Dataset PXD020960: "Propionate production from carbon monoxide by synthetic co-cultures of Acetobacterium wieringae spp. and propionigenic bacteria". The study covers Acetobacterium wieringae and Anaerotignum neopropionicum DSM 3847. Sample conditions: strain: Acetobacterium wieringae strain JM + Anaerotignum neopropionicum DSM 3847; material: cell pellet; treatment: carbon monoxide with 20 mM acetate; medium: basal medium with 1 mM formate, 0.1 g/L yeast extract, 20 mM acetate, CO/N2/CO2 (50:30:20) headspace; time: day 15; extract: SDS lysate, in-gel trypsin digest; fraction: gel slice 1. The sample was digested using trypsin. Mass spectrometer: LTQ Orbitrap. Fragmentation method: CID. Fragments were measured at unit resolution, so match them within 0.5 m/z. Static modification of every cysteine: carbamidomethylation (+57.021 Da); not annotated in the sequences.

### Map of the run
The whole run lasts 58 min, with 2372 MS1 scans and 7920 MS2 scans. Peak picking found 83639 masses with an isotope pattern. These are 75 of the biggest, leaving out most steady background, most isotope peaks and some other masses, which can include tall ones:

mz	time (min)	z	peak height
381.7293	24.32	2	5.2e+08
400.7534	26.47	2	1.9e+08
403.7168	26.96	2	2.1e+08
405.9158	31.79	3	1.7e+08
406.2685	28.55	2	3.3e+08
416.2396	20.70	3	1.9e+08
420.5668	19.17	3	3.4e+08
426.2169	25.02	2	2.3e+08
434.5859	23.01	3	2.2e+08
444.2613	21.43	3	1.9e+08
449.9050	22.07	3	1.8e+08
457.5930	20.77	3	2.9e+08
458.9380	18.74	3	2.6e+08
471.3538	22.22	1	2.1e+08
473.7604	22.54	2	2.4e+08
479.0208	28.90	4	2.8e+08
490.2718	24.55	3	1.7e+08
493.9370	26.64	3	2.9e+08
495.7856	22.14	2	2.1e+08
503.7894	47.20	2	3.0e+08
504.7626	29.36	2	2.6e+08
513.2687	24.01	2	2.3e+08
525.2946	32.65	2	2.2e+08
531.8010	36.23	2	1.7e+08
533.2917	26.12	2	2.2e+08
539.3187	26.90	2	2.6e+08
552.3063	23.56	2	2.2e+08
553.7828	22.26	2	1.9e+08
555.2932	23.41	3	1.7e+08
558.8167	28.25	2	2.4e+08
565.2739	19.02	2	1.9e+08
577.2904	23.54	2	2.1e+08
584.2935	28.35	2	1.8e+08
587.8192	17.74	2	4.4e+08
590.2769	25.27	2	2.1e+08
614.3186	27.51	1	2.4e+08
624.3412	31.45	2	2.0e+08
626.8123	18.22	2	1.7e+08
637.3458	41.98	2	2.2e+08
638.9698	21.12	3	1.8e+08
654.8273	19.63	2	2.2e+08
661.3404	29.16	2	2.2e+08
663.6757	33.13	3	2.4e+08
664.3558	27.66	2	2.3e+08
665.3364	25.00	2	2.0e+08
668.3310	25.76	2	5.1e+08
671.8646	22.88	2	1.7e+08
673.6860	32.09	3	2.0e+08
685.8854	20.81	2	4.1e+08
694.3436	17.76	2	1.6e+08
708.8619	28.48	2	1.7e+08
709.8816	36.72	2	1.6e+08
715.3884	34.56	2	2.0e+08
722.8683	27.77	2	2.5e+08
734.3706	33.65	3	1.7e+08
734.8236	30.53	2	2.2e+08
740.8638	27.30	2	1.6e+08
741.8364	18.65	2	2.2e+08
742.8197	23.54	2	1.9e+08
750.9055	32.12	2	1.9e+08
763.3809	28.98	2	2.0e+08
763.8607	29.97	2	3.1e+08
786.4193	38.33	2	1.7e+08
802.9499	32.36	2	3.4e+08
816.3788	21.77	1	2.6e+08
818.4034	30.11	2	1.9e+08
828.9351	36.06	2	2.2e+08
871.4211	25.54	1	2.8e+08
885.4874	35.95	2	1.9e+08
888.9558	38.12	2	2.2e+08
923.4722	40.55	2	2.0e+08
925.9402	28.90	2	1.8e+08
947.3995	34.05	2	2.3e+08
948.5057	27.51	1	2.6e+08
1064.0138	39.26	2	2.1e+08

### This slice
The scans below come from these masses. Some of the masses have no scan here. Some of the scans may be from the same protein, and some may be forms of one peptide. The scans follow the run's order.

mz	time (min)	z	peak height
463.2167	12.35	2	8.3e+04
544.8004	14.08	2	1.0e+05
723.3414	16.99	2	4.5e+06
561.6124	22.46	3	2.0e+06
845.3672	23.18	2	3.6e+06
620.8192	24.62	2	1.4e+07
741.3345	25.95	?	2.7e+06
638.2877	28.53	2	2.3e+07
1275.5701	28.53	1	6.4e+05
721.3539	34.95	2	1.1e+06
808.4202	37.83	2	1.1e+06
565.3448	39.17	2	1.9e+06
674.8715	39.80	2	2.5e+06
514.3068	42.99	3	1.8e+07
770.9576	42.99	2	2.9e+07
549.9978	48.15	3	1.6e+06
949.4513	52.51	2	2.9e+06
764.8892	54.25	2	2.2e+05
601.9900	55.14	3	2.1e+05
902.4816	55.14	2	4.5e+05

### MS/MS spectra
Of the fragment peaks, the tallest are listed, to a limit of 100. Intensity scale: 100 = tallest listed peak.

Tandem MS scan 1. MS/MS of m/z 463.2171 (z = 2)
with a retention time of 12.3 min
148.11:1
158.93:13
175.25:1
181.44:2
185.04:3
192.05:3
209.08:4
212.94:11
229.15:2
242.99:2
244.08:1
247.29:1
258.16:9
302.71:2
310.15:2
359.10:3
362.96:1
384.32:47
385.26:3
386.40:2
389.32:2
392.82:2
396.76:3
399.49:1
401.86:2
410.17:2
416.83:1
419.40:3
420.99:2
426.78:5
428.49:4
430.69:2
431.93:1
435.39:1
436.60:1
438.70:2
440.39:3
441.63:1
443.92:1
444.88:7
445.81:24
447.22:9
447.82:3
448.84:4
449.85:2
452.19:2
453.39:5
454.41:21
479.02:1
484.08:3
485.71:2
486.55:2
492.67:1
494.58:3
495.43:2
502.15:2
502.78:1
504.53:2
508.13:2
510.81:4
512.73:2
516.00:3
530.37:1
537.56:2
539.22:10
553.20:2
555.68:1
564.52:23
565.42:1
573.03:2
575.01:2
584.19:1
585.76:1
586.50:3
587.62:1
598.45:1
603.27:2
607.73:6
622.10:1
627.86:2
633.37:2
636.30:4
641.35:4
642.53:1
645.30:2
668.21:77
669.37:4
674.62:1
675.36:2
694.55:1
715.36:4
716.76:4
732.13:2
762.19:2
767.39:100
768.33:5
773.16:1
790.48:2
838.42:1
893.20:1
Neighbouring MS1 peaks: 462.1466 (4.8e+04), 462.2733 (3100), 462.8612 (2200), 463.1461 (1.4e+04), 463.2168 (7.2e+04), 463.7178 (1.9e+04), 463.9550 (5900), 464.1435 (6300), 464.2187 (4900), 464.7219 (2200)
Leading candidate: SAVEDNYK
Confidence in the match: confident
Runners-up: none in contention
Assignments:
mz,ion
310.15,y2+ +YK
539.22,y4+ +DN
668.21,y5+ +E
767.39,y6+ +V
384.32,y6++
158.93,b2+ +SA
258.16,b3+ +V
502.15,b5+ +ED
762.19,b7-NH3+
454.41,precursor-H2O++
669.37,y5+ iso1
768.33,y6+ iso1

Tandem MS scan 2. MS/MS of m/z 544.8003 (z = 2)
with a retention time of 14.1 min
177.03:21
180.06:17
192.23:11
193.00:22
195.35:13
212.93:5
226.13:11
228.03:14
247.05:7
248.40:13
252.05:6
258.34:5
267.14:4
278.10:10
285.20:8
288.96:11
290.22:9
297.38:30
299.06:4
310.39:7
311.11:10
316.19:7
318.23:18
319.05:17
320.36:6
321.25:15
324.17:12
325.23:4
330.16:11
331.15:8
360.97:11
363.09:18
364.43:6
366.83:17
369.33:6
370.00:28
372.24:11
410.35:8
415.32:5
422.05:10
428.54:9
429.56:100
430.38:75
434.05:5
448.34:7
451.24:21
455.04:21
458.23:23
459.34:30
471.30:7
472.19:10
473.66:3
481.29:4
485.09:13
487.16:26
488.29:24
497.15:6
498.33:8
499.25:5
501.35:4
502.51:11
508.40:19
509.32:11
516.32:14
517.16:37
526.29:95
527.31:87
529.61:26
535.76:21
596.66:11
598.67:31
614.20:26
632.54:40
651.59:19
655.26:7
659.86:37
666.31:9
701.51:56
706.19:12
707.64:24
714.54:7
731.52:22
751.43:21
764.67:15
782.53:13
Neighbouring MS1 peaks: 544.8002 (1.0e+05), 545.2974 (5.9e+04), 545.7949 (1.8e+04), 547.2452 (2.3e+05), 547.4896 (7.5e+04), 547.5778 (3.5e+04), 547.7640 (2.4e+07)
Leading candidate: no peptide assigned

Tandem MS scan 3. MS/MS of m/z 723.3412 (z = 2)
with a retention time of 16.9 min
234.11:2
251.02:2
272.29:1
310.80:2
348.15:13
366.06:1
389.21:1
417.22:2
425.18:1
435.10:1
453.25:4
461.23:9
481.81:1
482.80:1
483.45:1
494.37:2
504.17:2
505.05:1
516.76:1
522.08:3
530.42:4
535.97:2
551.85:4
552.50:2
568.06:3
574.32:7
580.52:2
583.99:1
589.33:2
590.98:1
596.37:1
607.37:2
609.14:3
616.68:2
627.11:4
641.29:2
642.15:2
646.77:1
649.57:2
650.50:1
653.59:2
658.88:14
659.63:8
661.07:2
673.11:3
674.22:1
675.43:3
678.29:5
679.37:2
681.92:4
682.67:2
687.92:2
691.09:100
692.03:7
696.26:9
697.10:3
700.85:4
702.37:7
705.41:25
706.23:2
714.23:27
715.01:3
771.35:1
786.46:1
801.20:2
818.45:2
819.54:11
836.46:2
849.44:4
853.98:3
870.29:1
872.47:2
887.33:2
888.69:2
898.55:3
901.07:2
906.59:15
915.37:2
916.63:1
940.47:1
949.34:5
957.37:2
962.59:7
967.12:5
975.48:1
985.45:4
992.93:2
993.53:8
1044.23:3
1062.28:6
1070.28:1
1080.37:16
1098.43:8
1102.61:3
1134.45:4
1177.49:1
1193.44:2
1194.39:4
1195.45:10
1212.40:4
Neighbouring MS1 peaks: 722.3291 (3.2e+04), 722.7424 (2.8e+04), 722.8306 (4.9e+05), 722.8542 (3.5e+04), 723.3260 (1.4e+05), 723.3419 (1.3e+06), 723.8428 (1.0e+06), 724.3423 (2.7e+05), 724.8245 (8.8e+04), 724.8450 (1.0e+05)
Leading candidate: YSDSSSSGTIINSK
Confidence in the match: confident
Runners-up: none in contention
Assignments:
mz,ion
348.15,y3+ +NSK
461.23,y4+ +I
574.32,y5+ +I
675.43,y6+ +T
819.54,y8+ +SG
906.59,y9+ +S
993.53,y10+ +S
453.25,b4+
627.11,b6+ +SS
714.23,b7+ +S
985.45,b10+ +GTI
1098.43,b11+ +I
1212.40,b12+ +N
522.08,b5-H2O+
609.14,b6-H2O+
696.26,b7-H2O+
1080.37,y11+ or b11-H2O+
1195.45,y12+ or b12-NH3+
697.10,b7-H2O+ iso1

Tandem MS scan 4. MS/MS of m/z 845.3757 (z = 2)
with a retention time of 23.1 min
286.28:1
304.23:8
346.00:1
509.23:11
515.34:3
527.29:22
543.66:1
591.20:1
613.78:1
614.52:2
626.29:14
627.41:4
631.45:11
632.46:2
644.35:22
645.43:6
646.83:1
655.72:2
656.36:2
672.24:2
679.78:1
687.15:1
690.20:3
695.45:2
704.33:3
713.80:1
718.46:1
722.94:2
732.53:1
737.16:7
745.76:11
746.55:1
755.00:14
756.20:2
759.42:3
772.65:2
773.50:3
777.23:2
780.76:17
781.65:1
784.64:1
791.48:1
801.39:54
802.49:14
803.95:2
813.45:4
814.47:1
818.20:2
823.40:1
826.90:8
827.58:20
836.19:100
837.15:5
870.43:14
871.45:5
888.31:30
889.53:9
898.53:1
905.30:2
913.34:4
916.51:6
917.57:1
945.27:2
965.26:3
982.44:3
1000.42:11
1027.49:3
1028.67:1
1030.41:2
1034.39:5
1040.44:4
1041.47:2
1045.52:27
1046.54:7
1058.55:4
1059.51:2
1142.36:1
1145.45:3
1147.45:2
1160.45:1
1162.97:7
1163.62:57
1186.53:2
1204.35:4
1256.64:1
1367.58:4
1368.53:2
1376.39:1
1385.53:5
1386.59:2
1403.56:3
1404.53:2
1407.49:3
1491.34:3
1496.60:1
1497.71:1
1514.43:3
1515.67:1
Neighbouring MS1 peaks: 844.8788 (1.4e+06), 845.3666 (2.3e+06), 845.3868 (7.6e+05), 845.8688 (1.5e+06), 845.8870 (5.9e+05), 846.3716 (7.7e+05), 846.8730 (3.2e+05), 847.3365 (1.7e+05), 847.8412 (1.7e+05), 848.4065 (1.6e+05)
Leading candidate: VVDGDGFSKEEPM[Oxidation]TY
Confidence in the match: confident
Runners-up: none in contention
Assignments:
mz,ion
527.29,y4+
913.34,y7+ +KEE
1000.42,y8+ +S
1147.45,y9+ +F
690.20,b7+
777.23,b8+ +S
1034.39,b10+ +KE
1163.62,b11+ +E
1407.49,b13+ +PM[Oxidation]
755.00,b14++ +T
509.23,y4-H2O+
982.44,y8-H2O+
759.42,b8-H2O+
888.31,b9-NH3+
1145.45,b11-H2O+
515.34,a6+
836.19,precursor-H2O++

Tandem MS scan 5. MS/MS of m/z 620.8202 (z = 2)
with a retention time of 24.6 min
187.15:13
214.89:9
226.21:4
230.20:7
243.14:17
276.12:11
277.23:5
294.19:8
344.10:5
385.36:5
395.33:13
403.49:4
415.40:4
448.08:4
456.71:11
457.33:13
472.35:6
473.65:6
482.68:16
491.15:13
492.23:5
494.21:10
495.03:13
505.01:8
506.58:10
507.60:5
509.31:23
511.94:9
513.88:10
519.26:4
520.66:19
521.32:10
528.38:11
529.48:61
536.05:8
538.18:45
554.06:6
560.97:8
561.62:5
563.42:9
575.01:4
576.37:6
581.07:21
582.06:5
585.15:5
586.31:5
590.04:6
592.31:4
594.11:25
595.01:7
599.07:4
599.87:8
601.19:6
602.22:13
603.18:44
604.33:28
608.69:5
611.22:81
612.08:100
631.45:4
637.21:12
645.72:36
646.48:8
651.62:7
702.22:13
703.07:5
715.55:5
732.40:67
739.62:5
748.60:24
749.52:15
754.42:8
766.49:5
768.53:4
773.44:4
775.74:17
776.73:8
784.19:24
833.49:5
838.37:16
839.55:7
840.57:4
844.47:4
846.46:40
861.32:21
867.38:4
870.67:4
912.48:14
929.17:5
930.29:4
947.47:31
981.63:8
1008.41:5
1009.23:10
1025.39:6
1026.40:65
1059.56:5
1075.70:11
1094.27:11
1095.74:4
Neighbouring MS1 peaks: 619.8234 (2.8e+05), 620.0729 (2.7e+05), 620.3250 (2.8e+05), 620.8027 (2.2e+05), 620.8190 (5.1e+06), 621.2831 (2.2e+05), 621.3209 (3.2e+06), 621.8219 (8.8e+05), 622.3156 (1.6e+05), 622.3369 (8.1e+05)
Leading candidate: ITEKMEKSM[Oxidation]K
Confidence in the match: possible
Runners-up: none in contention
Assignments:
mz,ion
294.19,y2+ +M[Oxidation]K
509.31,y4+ +KS
1026.40,y8+
513.88,y8++
214.89,b2+ +IT
344.10,b3+ +E
472.35,b4+ +K
603.18,b5+ +M
732.40,b6+ +E
947.47,b8+ +KS
276.12,y2-H2O+
1008.41,y8-H2O+
586.31,b5-NH3+
187.15,a2+
612.08,precursor-H2O++

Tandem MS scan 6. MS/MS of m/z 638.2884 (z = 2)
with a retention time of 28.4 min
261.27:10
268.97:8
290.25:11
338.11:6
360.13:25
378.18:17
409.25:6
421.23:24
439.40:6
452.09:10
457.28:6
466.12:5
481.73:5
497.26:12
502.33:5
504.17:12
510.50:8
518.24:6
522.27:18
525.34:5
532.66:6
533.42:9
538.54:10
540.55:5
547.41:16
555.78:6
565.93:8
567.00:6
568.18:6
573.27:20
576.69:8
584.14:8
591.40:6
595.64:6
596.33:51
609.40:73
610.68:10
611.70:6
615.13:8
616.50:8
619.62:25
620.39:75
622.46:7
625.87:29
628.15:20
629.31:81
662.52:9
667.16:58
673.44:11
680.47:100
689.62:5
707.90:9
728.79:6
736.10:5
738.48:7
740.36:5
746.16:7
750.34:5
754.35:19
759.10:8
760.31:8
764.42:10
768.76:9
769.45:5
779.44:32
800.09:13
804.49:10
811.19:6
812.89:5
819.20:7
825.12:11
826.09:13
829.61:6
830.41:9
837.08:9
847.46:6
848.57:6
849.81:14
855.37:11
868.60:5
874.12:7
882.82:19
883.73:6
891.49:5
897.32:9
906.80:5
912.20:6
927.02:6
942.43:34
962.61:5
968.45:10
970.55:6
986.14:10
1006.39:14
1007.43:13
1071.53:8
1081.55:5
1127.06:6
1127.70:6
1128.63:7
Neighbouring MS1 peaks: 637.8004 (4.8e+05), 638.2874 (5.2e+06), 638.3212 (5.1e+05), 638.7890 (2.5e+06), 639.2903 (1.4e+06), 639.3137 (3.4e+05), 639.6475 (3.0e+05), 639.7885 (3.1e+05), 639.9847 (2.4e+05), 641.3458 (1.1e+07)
Leading candidate: GFEYVASTMDR
Confidence in the match: confident
Runners-up: none in contention
Assignments:
mz,ion
290.25,y2+ +DR
421.23,y3+ +M
522.27,y4+ +T
609.40,y5+ +S
680.47,y6+ +A
779.44,y7+ +V
942.43,y8+ +Y
1071.53,y9+ +E
497.26,b4+
596.33,b5+ +V
754.35,b7+ +AS
855.37,b8+ +T
591.40,y5-H2O+
968.45,b9-H2O+
629.31,precursor-H2O++

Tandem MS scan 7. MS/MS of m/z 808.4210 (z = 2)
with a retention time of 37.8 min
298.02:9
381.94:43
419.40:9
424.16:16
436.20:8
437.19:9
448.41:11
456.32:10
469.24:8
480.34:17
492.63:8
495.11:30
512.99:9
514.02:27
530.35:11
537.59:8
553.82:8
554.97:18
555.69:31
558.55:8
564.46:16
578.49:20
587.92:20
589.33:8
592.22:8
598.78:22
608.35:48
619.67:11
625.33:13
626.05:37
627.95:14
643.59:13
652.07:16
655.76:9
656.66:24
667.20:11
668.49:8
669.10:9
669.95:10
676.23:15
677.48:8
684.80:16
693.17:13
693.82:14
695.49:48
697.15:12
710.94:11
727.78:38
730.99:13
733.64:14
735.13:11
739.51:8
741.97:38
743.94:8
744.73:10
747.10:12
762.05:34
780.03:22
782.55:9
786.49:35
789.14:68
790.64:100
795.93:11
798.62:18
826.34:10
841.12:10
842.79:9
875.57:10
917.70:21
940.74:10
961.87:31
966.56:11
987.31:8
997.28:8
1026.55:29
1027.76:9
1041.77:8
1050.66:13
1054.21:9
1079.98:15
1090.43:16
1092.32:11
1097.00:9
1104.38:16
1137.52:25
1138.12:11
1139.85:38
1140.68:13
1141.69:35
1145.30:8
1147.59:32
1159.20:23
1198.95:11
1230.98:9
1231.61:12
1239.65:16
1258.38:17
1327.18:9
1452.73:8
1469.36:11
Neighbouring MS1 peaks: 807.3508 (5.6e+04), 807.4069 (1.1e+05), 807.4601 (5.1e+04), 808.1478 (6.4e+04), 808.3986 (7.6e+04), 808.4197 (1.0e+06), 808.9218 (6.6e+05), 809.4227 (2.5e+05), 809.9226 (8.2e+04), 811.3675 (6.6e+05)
Leading candidate: ILLEGWNNDIEATK
Confidence in the match: probable
Runners-up: none in contention
Assignments:
mz,ion
448.41,y4+
676.23,y6+ +DI
790.64,y7+ +N
1090.43,y9+ +WN
1147.59,y10+ +G
695.49,y12++ +LE
469.24,b4+
826.34,b7+ +GWN
1452.73,b13-NH3+

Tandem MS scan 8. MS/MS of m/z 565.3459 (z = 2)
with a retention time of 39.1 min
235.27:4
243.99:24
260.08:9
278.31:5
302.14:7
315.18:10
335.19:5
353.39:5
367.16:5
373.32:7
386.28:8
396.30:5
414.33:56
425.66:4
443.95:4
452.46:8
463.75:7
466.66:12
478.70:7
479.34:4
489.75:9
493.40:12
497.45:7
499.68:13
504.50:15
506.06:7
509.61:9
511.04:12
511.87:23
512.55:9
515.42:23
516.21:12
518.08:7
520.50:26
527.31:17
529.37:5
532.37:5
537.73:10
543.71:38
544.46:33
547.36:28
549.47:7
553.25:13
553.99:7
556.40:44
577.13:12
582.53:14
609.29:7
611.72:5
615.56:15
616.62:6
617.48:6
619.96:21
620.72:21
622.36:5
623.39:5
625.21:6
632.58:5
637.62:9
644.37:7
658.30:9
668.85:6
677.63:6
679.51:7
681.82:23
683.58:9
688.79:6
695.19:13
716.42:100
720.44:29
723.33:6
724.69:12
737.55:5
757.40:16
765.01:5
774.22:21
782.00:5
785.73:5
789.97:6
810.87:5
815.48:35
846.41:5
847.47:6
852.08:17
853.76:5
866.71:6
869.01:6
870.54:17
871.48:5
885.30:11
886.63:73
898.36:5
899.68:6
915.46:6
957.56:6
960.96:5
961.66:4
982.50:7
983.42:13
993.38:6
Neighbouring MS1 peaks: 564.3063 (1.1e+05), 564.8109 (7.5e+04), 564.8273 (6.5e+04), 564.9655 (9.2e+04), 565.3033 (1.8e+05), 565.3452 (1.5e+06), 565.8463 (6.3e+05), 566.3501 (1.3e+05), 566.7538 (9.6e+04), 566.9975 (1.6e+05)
Leading candidate: SGVAVTELLLK
Confidence in the match: confident
Runners-up: none in contention
Assignments:
mz,ion
260.08,y2+ +LK
373.32,y3+ +L
615.56,y5+ +EL
716.42,y6+ +T
815.48,y7+ +V
886.63,y8+ +A
493.40,y9++ +V
243.99,b3+ +SGV
315.18,b4+ +A
414.33,b5+ +V
515.42,b6+ +T
644.37,b7+ +E
757.40,b8+ +L
870.54,b9+ +L
983.42,b10+ +L
396.30,b5-H2O+
556.40,precursor-H2O++
616.62,y5+ iso1
871.48,b9+ iso1

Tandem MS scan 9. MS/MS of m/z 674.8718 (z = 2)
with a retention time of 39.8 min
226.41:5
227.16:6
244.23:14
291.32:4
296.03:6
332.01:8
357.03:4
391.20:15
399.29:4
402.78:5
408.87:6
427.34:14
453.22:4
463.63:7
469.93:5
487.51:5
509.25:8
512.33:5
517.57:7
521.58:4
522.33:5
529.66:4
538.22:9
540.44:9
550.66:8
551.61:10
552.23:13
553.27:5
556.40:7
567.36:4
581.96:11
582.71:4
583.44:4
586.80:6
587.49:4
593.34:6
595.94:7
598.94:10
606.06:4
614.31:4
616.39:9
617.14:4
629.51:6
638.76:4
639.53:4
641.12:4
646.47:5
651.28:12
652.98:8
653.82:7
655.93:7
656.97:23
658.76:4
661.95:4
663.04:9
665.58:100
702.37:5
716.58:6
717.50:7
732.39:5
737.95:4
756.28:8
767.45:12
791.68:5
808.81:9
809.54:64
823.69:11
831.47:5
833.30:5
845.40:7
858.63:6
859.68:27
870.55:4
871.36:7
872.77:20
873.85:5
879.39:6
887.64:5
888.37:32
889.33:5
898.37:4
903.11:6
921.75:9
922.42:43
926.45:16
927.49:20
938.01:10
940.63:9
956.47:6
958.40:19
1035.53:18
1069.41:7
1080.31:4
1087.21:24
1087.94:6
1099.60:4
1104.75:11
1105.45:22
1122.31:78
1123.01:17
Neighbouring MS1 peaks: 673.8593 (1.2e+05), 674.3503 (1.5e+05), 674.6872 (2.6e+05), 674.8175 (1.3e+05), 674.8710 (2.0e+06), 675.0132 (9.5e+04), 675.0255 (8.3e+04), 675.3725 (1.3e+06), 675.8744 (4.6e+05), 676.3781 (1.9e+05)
Leading candidate: IISLLESDSFPK
Confidence in the match: confident
Runners-up: none in contention
Assignments:
mz,ion
244.23,y2+ +PK
391.20,y3+ +F
593.34,y5+ +DS
809.54,y7+ +ES
922.42,y8+ +L
1035.53,y9+ +L
1122.31,y10+ +S
427.34,b4+
540.44,b5+ +L
871.36,b8+ +ESD
958.40,b9+ +S
522.33,b5-H2O+
651.28,b6-H2O+
940.63,b9-H2O+
399.29,a4+
512.33,a5+
1105.45,b10+ or y10-NH3+
665.58,precursor-H2O++

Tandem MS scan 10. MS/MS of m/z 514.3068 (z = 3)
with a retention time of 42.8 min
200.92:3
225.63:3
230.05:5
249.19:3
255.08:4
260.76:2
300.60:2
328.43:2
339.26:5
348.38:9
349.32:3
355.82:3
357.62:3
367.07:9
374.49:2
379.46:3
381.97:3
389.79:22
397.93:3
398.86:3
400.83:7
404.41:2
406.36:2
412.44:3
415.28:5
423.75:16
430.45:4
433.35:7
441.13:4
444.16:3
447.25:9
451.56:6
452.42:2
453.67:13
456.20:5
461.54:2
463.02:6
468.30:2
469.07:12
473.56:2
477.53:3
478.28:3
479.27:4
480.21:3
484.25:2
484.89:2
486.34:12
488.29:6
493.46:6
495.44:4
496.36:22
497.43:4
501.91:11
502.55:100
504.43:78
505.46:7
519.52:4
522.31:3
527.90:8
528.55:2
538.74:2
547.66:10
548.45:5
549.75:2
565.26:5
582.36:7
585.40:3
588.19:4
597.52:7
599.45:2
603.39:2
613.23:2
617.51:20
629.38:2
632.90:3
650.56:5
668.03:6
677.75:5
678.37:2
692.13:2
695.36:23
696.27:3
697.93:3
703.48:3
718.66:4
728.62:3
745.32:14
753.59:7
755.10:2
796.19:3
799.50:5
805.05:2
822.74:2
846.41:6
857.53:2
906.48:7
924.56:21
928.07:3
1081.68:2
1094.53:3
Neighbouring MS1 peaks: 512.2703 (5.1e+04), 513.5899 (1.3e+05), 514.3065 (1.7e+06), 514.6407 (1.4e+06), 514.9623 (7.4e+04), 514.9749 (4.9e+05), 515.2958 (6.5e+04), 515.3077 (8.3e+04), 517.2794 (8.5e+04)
Leading candidate: QLNILLTQLGVNSK
Confidence in the match: confident
Runners-up: none in contention
Assignments:
mz,ion
447.25,y4+
504.43,y5+ +G
617.51,y6+ +L
745.32,y7+ +Q
846.41,y8+ +T
423.75,y8++
469.07,b4+
582.36,b5+ +L
695.36,b6+ +L
924.56,b8+ +TQ
1094.53,b10+ +LG
547.66,b10++
486.34,y5-H2O+
527.90,y10-H2O++
389.79,b7-H2O++
453.67,b8-H2O++
348.38,y3+ or b6++
505.46,y5+ iso1
696.27,b6+ iso1

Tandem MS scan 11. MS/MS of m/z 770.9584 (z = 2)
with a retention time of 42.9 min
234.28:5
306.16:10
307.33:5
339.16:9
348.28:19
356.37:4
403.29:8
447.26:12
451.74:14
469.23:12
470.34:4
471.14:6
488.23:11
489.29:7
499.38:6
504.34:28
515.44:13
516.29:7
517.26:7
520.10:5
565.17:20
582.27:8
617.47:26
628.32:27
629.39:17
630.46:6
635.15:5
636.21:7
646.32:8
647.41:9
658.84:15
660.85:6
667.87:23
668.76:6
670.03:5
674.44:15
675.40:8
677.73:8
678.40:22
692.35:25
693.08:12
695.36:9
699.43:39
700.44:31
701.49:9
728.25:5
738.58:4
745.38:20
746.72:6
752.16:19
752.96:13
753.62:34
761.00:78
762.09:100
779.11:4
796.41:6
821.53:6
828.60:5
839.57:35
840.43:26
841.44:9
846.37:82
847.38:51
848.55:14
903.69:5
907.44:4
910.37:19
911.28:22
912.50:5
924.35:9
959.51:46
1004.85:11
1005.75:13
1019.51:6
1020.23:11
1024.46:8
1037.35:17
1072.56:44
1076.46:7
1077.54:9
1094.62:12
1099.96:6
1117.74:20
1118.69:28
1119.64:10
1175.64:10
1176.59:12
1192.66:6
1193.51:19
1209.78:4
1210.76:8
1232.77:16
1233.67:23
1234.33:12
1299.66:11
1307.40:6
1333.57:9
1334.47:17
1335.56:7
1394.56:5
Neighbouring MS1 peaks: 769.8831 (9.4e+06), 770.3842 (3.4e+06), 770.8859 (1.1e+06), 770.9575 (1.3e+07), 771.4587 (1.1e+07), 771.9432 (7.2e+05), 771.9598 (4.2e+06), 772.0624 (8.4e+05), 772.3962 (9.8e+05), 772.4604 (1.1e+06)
The same neutral mass as scan 10, in a different charge state and at about the same time. The peaks in common include scan 10's b6+, b8+, b10+, y4+, y5+, y6+, y7+ and y8+.
Leading candidate: QLNILLTQLGVNSK
Confidence in the match: confident
Runners-up: none in contention
Assignments:
mz,ion
234.28,y2+ +SK
348.28,y3+ +N
447.26,y4+ +V
504.34,y5+ +G
617.47,y6+ +L
745.38,y7+ +Q
846.37,y8+ +T
959.51,y9+ +L
1072.56,y10+ +L
1299.66,y12+ +NI
469.23,b4+
582.27,b5+ +L
695.36,b6+ +L
796.41,b7+ +T
924.35,b8+ +Q
1094.62,b10+ +LG
1193.51,b11+ +V
339.16,b3-NH3+
565.17,b5-NH3+
678.40,b6-NH3+
907.44,b8-NH3+
1019.51,b9-H2O+
1076.46,b10-H2O+
1077.54,b10-NH3+
1175.64,b11-H2O+
1176.59,b11-NH3+
762.09,precursor-H2O++
470.34,b4+ iso1
847.38,y8+ iso1

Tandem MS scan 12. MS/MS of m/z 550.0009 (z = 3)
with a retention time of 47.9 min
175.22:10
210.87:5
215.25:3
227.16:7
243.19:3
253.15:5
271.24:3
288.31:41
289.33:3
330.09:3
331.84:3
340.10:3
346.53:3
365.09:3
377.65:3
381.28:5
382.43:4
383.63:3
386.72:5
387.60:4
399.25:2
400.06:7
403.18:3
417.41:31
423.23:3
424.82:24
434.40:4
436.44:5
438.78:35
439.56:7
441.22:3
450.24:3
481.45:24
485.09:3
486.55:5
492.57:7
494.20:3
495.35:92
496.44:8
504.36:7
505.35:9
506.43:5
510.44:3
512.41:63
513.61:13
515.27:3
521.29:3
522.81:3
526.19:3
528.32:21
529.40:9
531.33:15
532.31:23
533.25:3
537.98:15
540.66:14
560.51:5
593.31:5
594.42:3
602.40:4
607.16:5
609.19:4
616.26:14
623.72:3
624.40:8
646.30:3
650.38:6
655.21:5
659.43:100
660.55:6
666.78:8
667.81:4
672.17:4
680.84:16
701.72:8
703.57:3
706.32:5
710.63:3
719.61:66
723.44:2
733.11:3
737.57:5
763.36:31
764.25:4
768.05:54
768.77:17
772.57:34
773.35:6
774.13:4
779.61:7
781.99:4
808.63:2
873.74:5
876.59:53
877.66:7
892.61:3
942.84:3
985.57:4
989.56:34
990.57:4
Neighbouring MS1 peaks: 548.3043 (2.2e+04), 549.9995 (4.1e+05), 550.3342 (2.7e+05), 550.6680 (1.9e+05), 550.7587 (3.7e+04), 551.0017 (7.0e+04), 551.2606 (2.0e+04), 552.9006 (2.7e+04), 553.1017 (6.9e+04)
Leading candidate: LPERPIGILLEELR
Confidence in the match: confident
Runners-up: none in contention
Assignments:
mz,ion
175.22,y1+ +R
288.31,y2+ +L
417.41,y3+ +E
659.43,y5+ +LE
772.57,y6+ +L
719.61,y12++
768.05,y13++ +P
512.41,y13+++
876.59,b8+
438.78,b8++
989.56,b9+ +L
495.35,b9++
616.26,b11++ +LE
680.84,b12++ +E
528.32,y4-H2O+ or y9++
660.55,y5+ iso1
877.66,b8+ iso1
990.57,b9+ iso1

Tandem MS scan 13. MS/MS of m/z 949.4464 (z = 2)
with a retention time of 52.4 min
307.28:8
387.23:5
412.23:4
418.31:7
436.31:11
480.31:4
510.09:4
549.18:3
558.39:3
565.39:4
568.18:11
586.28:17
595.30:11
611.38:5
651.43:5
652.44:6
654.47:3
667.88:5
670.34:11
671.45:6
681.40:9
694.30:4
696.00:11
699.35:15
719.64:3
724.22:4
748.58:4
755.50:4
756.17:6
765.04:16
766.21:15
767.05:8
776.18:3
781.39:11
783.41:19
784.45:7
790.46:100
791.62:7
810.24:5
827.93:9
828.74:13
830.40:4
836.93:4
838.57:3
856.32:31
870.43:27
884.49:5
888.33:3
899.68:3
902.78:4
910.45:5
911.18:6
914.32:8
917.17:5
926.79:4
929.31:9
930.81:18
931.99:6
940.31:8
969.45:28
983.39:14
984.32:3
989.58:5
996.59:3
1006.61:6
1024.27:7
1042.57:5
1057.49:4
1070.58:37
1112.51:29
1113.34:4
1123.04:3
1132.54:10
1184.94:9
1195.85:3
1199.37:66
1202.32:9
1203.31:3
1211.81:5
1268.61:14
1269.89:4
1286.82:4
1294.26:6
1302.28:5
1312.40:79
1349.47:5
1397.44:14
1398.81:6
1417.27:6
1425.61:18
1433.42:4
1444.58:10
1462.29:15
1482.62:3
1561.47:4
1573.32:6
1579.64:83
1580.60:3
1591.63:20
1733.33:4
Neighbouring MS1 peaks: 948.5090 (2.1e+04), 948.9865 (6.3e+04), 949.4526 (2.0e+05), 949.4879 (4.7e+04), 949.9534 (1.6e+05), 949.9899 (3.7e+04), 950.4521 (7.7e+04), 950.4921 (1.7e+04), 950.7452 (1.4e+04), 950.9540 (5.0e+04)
Leading candidate: TGCPGLLETLCFLECK
Confidence in the match: confident
Runners-up: none in contention
Assignments:
mz,ion
307.28,y2+ +CK
436.31,y3+ +E
549.18,y4+ +L
696.00,y5+ +F
856.32,y6+ +C
969.45,y7+ +L
1070.58,y8+ +T
1199.37,y9+ +E
1312.40,y10+ +L
1425.61,y11+ +L
1482.62,y12+ +G
1579.64,y13+ +P
790.46,y13++
870.43,y14++ +C
586.28,b6+
699.35,b7+ +L
929.31,b9+ +ET
1042.57,b10+ +L
1202.32,b11+ +C
1349.47,b12+ +F
1591.63,b14+ +LE
781.39,y13-H2O++
568.18,b6-H2O+
681.40,b7-H2O+
810.24,b8-H2O+
1444.58,b13-H2O+
1203.31,b11+ iso1
1580.60,y13+ iso1

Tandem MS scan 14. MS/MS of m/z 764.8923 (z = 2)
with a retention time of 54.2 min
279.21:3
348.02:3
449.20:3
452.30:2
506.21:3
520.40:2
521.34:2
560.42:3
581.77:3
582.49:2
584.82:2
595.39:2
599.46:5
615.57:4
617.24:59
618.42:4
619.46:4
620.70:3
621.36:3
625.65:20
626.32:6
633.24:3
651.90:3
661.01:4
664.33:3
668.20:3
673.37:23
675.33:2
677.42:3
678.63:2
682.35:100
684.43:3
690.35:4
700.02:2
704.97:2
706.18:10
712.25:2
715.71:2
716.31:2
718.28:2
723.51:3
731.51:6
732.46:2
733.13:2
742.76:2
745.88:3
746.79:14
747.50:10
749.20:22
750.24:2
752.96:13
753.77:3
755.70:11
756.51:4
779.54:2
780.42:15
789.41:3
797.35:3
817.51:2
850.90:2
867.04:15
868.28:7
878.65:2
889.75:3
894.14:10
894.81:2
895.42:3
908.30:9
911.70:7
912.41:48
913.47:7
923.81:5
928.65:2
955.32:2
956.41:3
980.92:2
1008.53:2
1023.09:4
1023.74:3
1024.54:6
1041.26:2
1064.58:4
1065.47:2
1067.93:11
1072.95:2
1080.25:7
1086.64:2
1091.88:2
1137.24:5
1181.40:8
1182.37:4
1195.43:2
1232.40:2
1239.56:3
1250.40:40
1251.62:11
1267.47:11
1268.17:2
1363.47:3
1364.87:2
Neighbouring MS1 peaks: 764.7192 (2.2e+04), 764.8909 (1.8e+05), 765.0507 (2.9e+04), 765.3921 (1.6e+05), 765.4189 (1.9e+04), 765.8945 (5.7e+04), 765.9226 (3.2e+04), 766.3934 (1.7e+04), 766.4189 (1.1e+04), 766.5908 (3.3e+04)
Leading candidate: SIFTGDQYPQILF
Confidence in the match: confident
Runners-up: none in contention
Assignments:
mz,ion
617.24,y5+
780.42,y6+ +Y
908.30,y7+ +Q
1181.40,y10+ +TGD
348.02,b3+ +SIF
449.20,b4+ +T
506.21,b5+ +G
749.20,b7+ +DQ
912.41,b8+ +Y
1250.40,b11+ +PQI
1363.47,b12+ +L
894.14,b8-H2O+
1232.40,b11-H2O+
755.70,precursor-H2O++
618.42,y5+ iso1
750.24,b7+ iso1
913.47,b8+ iso1
1182.37,y10+ iso1

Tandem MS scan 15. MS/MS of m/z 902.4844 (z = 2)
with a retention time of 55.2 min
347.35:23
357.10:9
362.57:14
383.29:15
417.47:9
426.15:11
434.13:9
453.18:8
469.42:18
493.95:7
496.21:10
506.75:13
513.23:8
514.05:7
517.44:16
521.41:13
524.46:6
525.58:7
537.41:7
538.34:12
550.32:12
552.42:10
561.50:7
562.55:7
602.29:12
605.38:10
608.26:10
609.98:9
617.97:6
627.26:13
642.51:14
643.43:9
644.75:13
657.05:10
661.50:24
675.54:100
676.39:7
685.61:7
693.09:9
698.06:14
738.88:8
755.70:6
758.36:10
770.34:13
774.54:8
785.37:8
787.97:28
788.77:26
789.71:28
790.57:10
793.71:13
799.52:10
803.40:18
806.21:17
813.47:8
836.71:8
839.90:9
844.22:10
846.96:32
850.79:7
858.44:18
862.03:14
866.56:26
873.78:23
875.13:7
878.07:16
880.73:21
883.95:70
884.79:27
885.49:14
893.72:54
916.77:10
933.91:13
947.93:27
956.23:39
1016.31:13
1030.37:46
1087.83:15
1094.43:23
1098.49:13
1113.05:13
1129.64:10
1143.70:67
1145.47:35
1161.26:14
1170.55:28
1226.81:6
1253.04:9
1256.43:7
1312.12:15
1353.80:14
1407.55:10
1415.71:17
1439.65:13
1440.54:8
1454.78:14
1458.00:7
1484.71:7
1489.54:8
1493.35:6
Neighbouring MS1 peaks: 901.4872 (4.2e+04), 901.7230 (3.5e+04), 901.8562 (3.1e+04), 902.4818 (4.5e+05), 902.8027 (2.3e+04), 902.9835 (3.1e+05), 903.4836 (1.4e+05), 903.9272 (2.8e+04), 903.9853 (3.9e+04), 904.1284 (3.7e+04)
Leading candidate: ATM[Oxidation]NNILELLNTIAEK
Confidence in the match: confident
Runners-up: none in contention
Assignments:
mz,ion
347.35,y3+ +AEK
561.50,y5+ +TI
675.54,y6+ +N
1030.37,y9+ +ELL
1143.70,y10+ +L
434.13,b4+
661.50,b6+ +NI
774.54,b7+ +L
1129.64,b10+ +ELL
1458.00,b13+ +NTI
885.49,b8-H2O+
1226.81,b11-NH3+
893.72,precursor-H2O++
676.39,y6+ iso1

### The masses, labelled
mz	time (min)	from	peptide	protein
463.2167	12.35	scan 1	SAVEDNYK	Acetyl-CoA decarbonylase/synthase complex subunit delta (A0A5D0WUQ1)
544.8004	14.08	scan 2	no label	-
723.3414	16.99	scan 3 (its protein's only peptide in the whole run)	YSDSSSSGTIINSK	Ig domain-containing protein (A0A5D0WQ49) (rests on one peptide)
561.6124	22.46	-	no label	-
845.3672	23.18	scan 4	VVDGDGFSKEEPM[Oxidation]TY	Flavin reductase (A0A5D0WNT1)
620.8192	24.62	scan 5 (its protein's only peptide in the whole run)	ITEKMEKSM[Oxidation]K (only a guess)	Peptidase C39-like domain-containing protein (A0A5D0WWC2), if the peptide is right (rests on one peptide)
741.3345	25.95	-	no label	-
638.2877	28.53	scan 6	GFEYVASTMDR	Acetyl-CoA decarbonylase/synthase complex subunit delta (A0A5D0WUQ1)
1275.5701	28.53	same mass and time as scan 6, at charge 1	GFEYVASTMDR	Acetyl-CoA decarbonylase/synthase complex subunit delta (A0A5D0WUQ1)
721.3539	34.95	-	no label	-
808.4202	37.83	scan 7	ILLEGWNNDIEATK	aroA
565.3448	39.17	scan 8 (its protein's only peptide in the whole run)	SGVAVTELLLK	UDP-N-acetylmuramoylalanine--D-glutamate ligase (A0A1F2PHG4) (rests on one peptide)
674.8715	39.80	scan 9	IISLLESDSFPK	cas8c
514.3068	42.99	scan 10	QLNILLTQLGVNSK	Acetyl-CoA decarbonylase/synthase complex subunit delta (A0A5D0WUQ1)
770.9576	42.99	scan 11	QLNILLTQLGVNSK	Acetyl-CoA decarbonylase/synthase complex subunit delta (A0A5D0WUQ1)
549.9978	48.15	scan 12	LPERPIGILLEELR	aroA
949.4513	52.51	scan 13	TGCPGLLETLCFLECK	Flavin reductase (A0A5D0WNT1)
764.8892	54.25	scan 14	SIFTGDQYPQILF	cas8c
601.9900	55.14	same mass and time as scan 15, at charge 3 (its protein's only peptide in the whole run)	ATM[Oxidation]NNILELLNTIAEK	phnD (rests on one peptide)
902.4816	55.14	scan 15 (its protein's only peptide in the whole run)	ATM[Oxidation]NNILELLNTIAEK	phnD (rests on one peptide)

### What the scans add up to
- Scans 1, 6, 10 and 11: 3 peptides of Acetyl-CoA decarbonylase/synthase complex subunit delta (FXB42_03300, A0A5D0WUQ1, Acetobacterium wieringae). These scans cover residues 153-160, 187-200 and 214-224 of its 311 residues.
- Scans 4 and 13: 2 peptides of Flavin reductase (FXB42_07425, A0A5D0WNT1, Acetobacterium wieringae). These scans cover residues 195-210 and 227-241 of its 248 residues.
- Scans 7 and 12: 2 peptides of 3-phosphoshikimate 1-carboxyvinyltransferase (aroA, A0A136WFS5, Anaerotignum neopropionicum). These scans cover residues 39-52 and 115-128 of its 421 residues.
- Scans 9 and 14: 2 peptides of Type I-C CRISPR-associated protein Cas8c/Csd1 (cas8c, A0A5D0WXA7, Acetobacterium wieringae). These scans cover residues 415-427 and 552-563 of its 599 residues.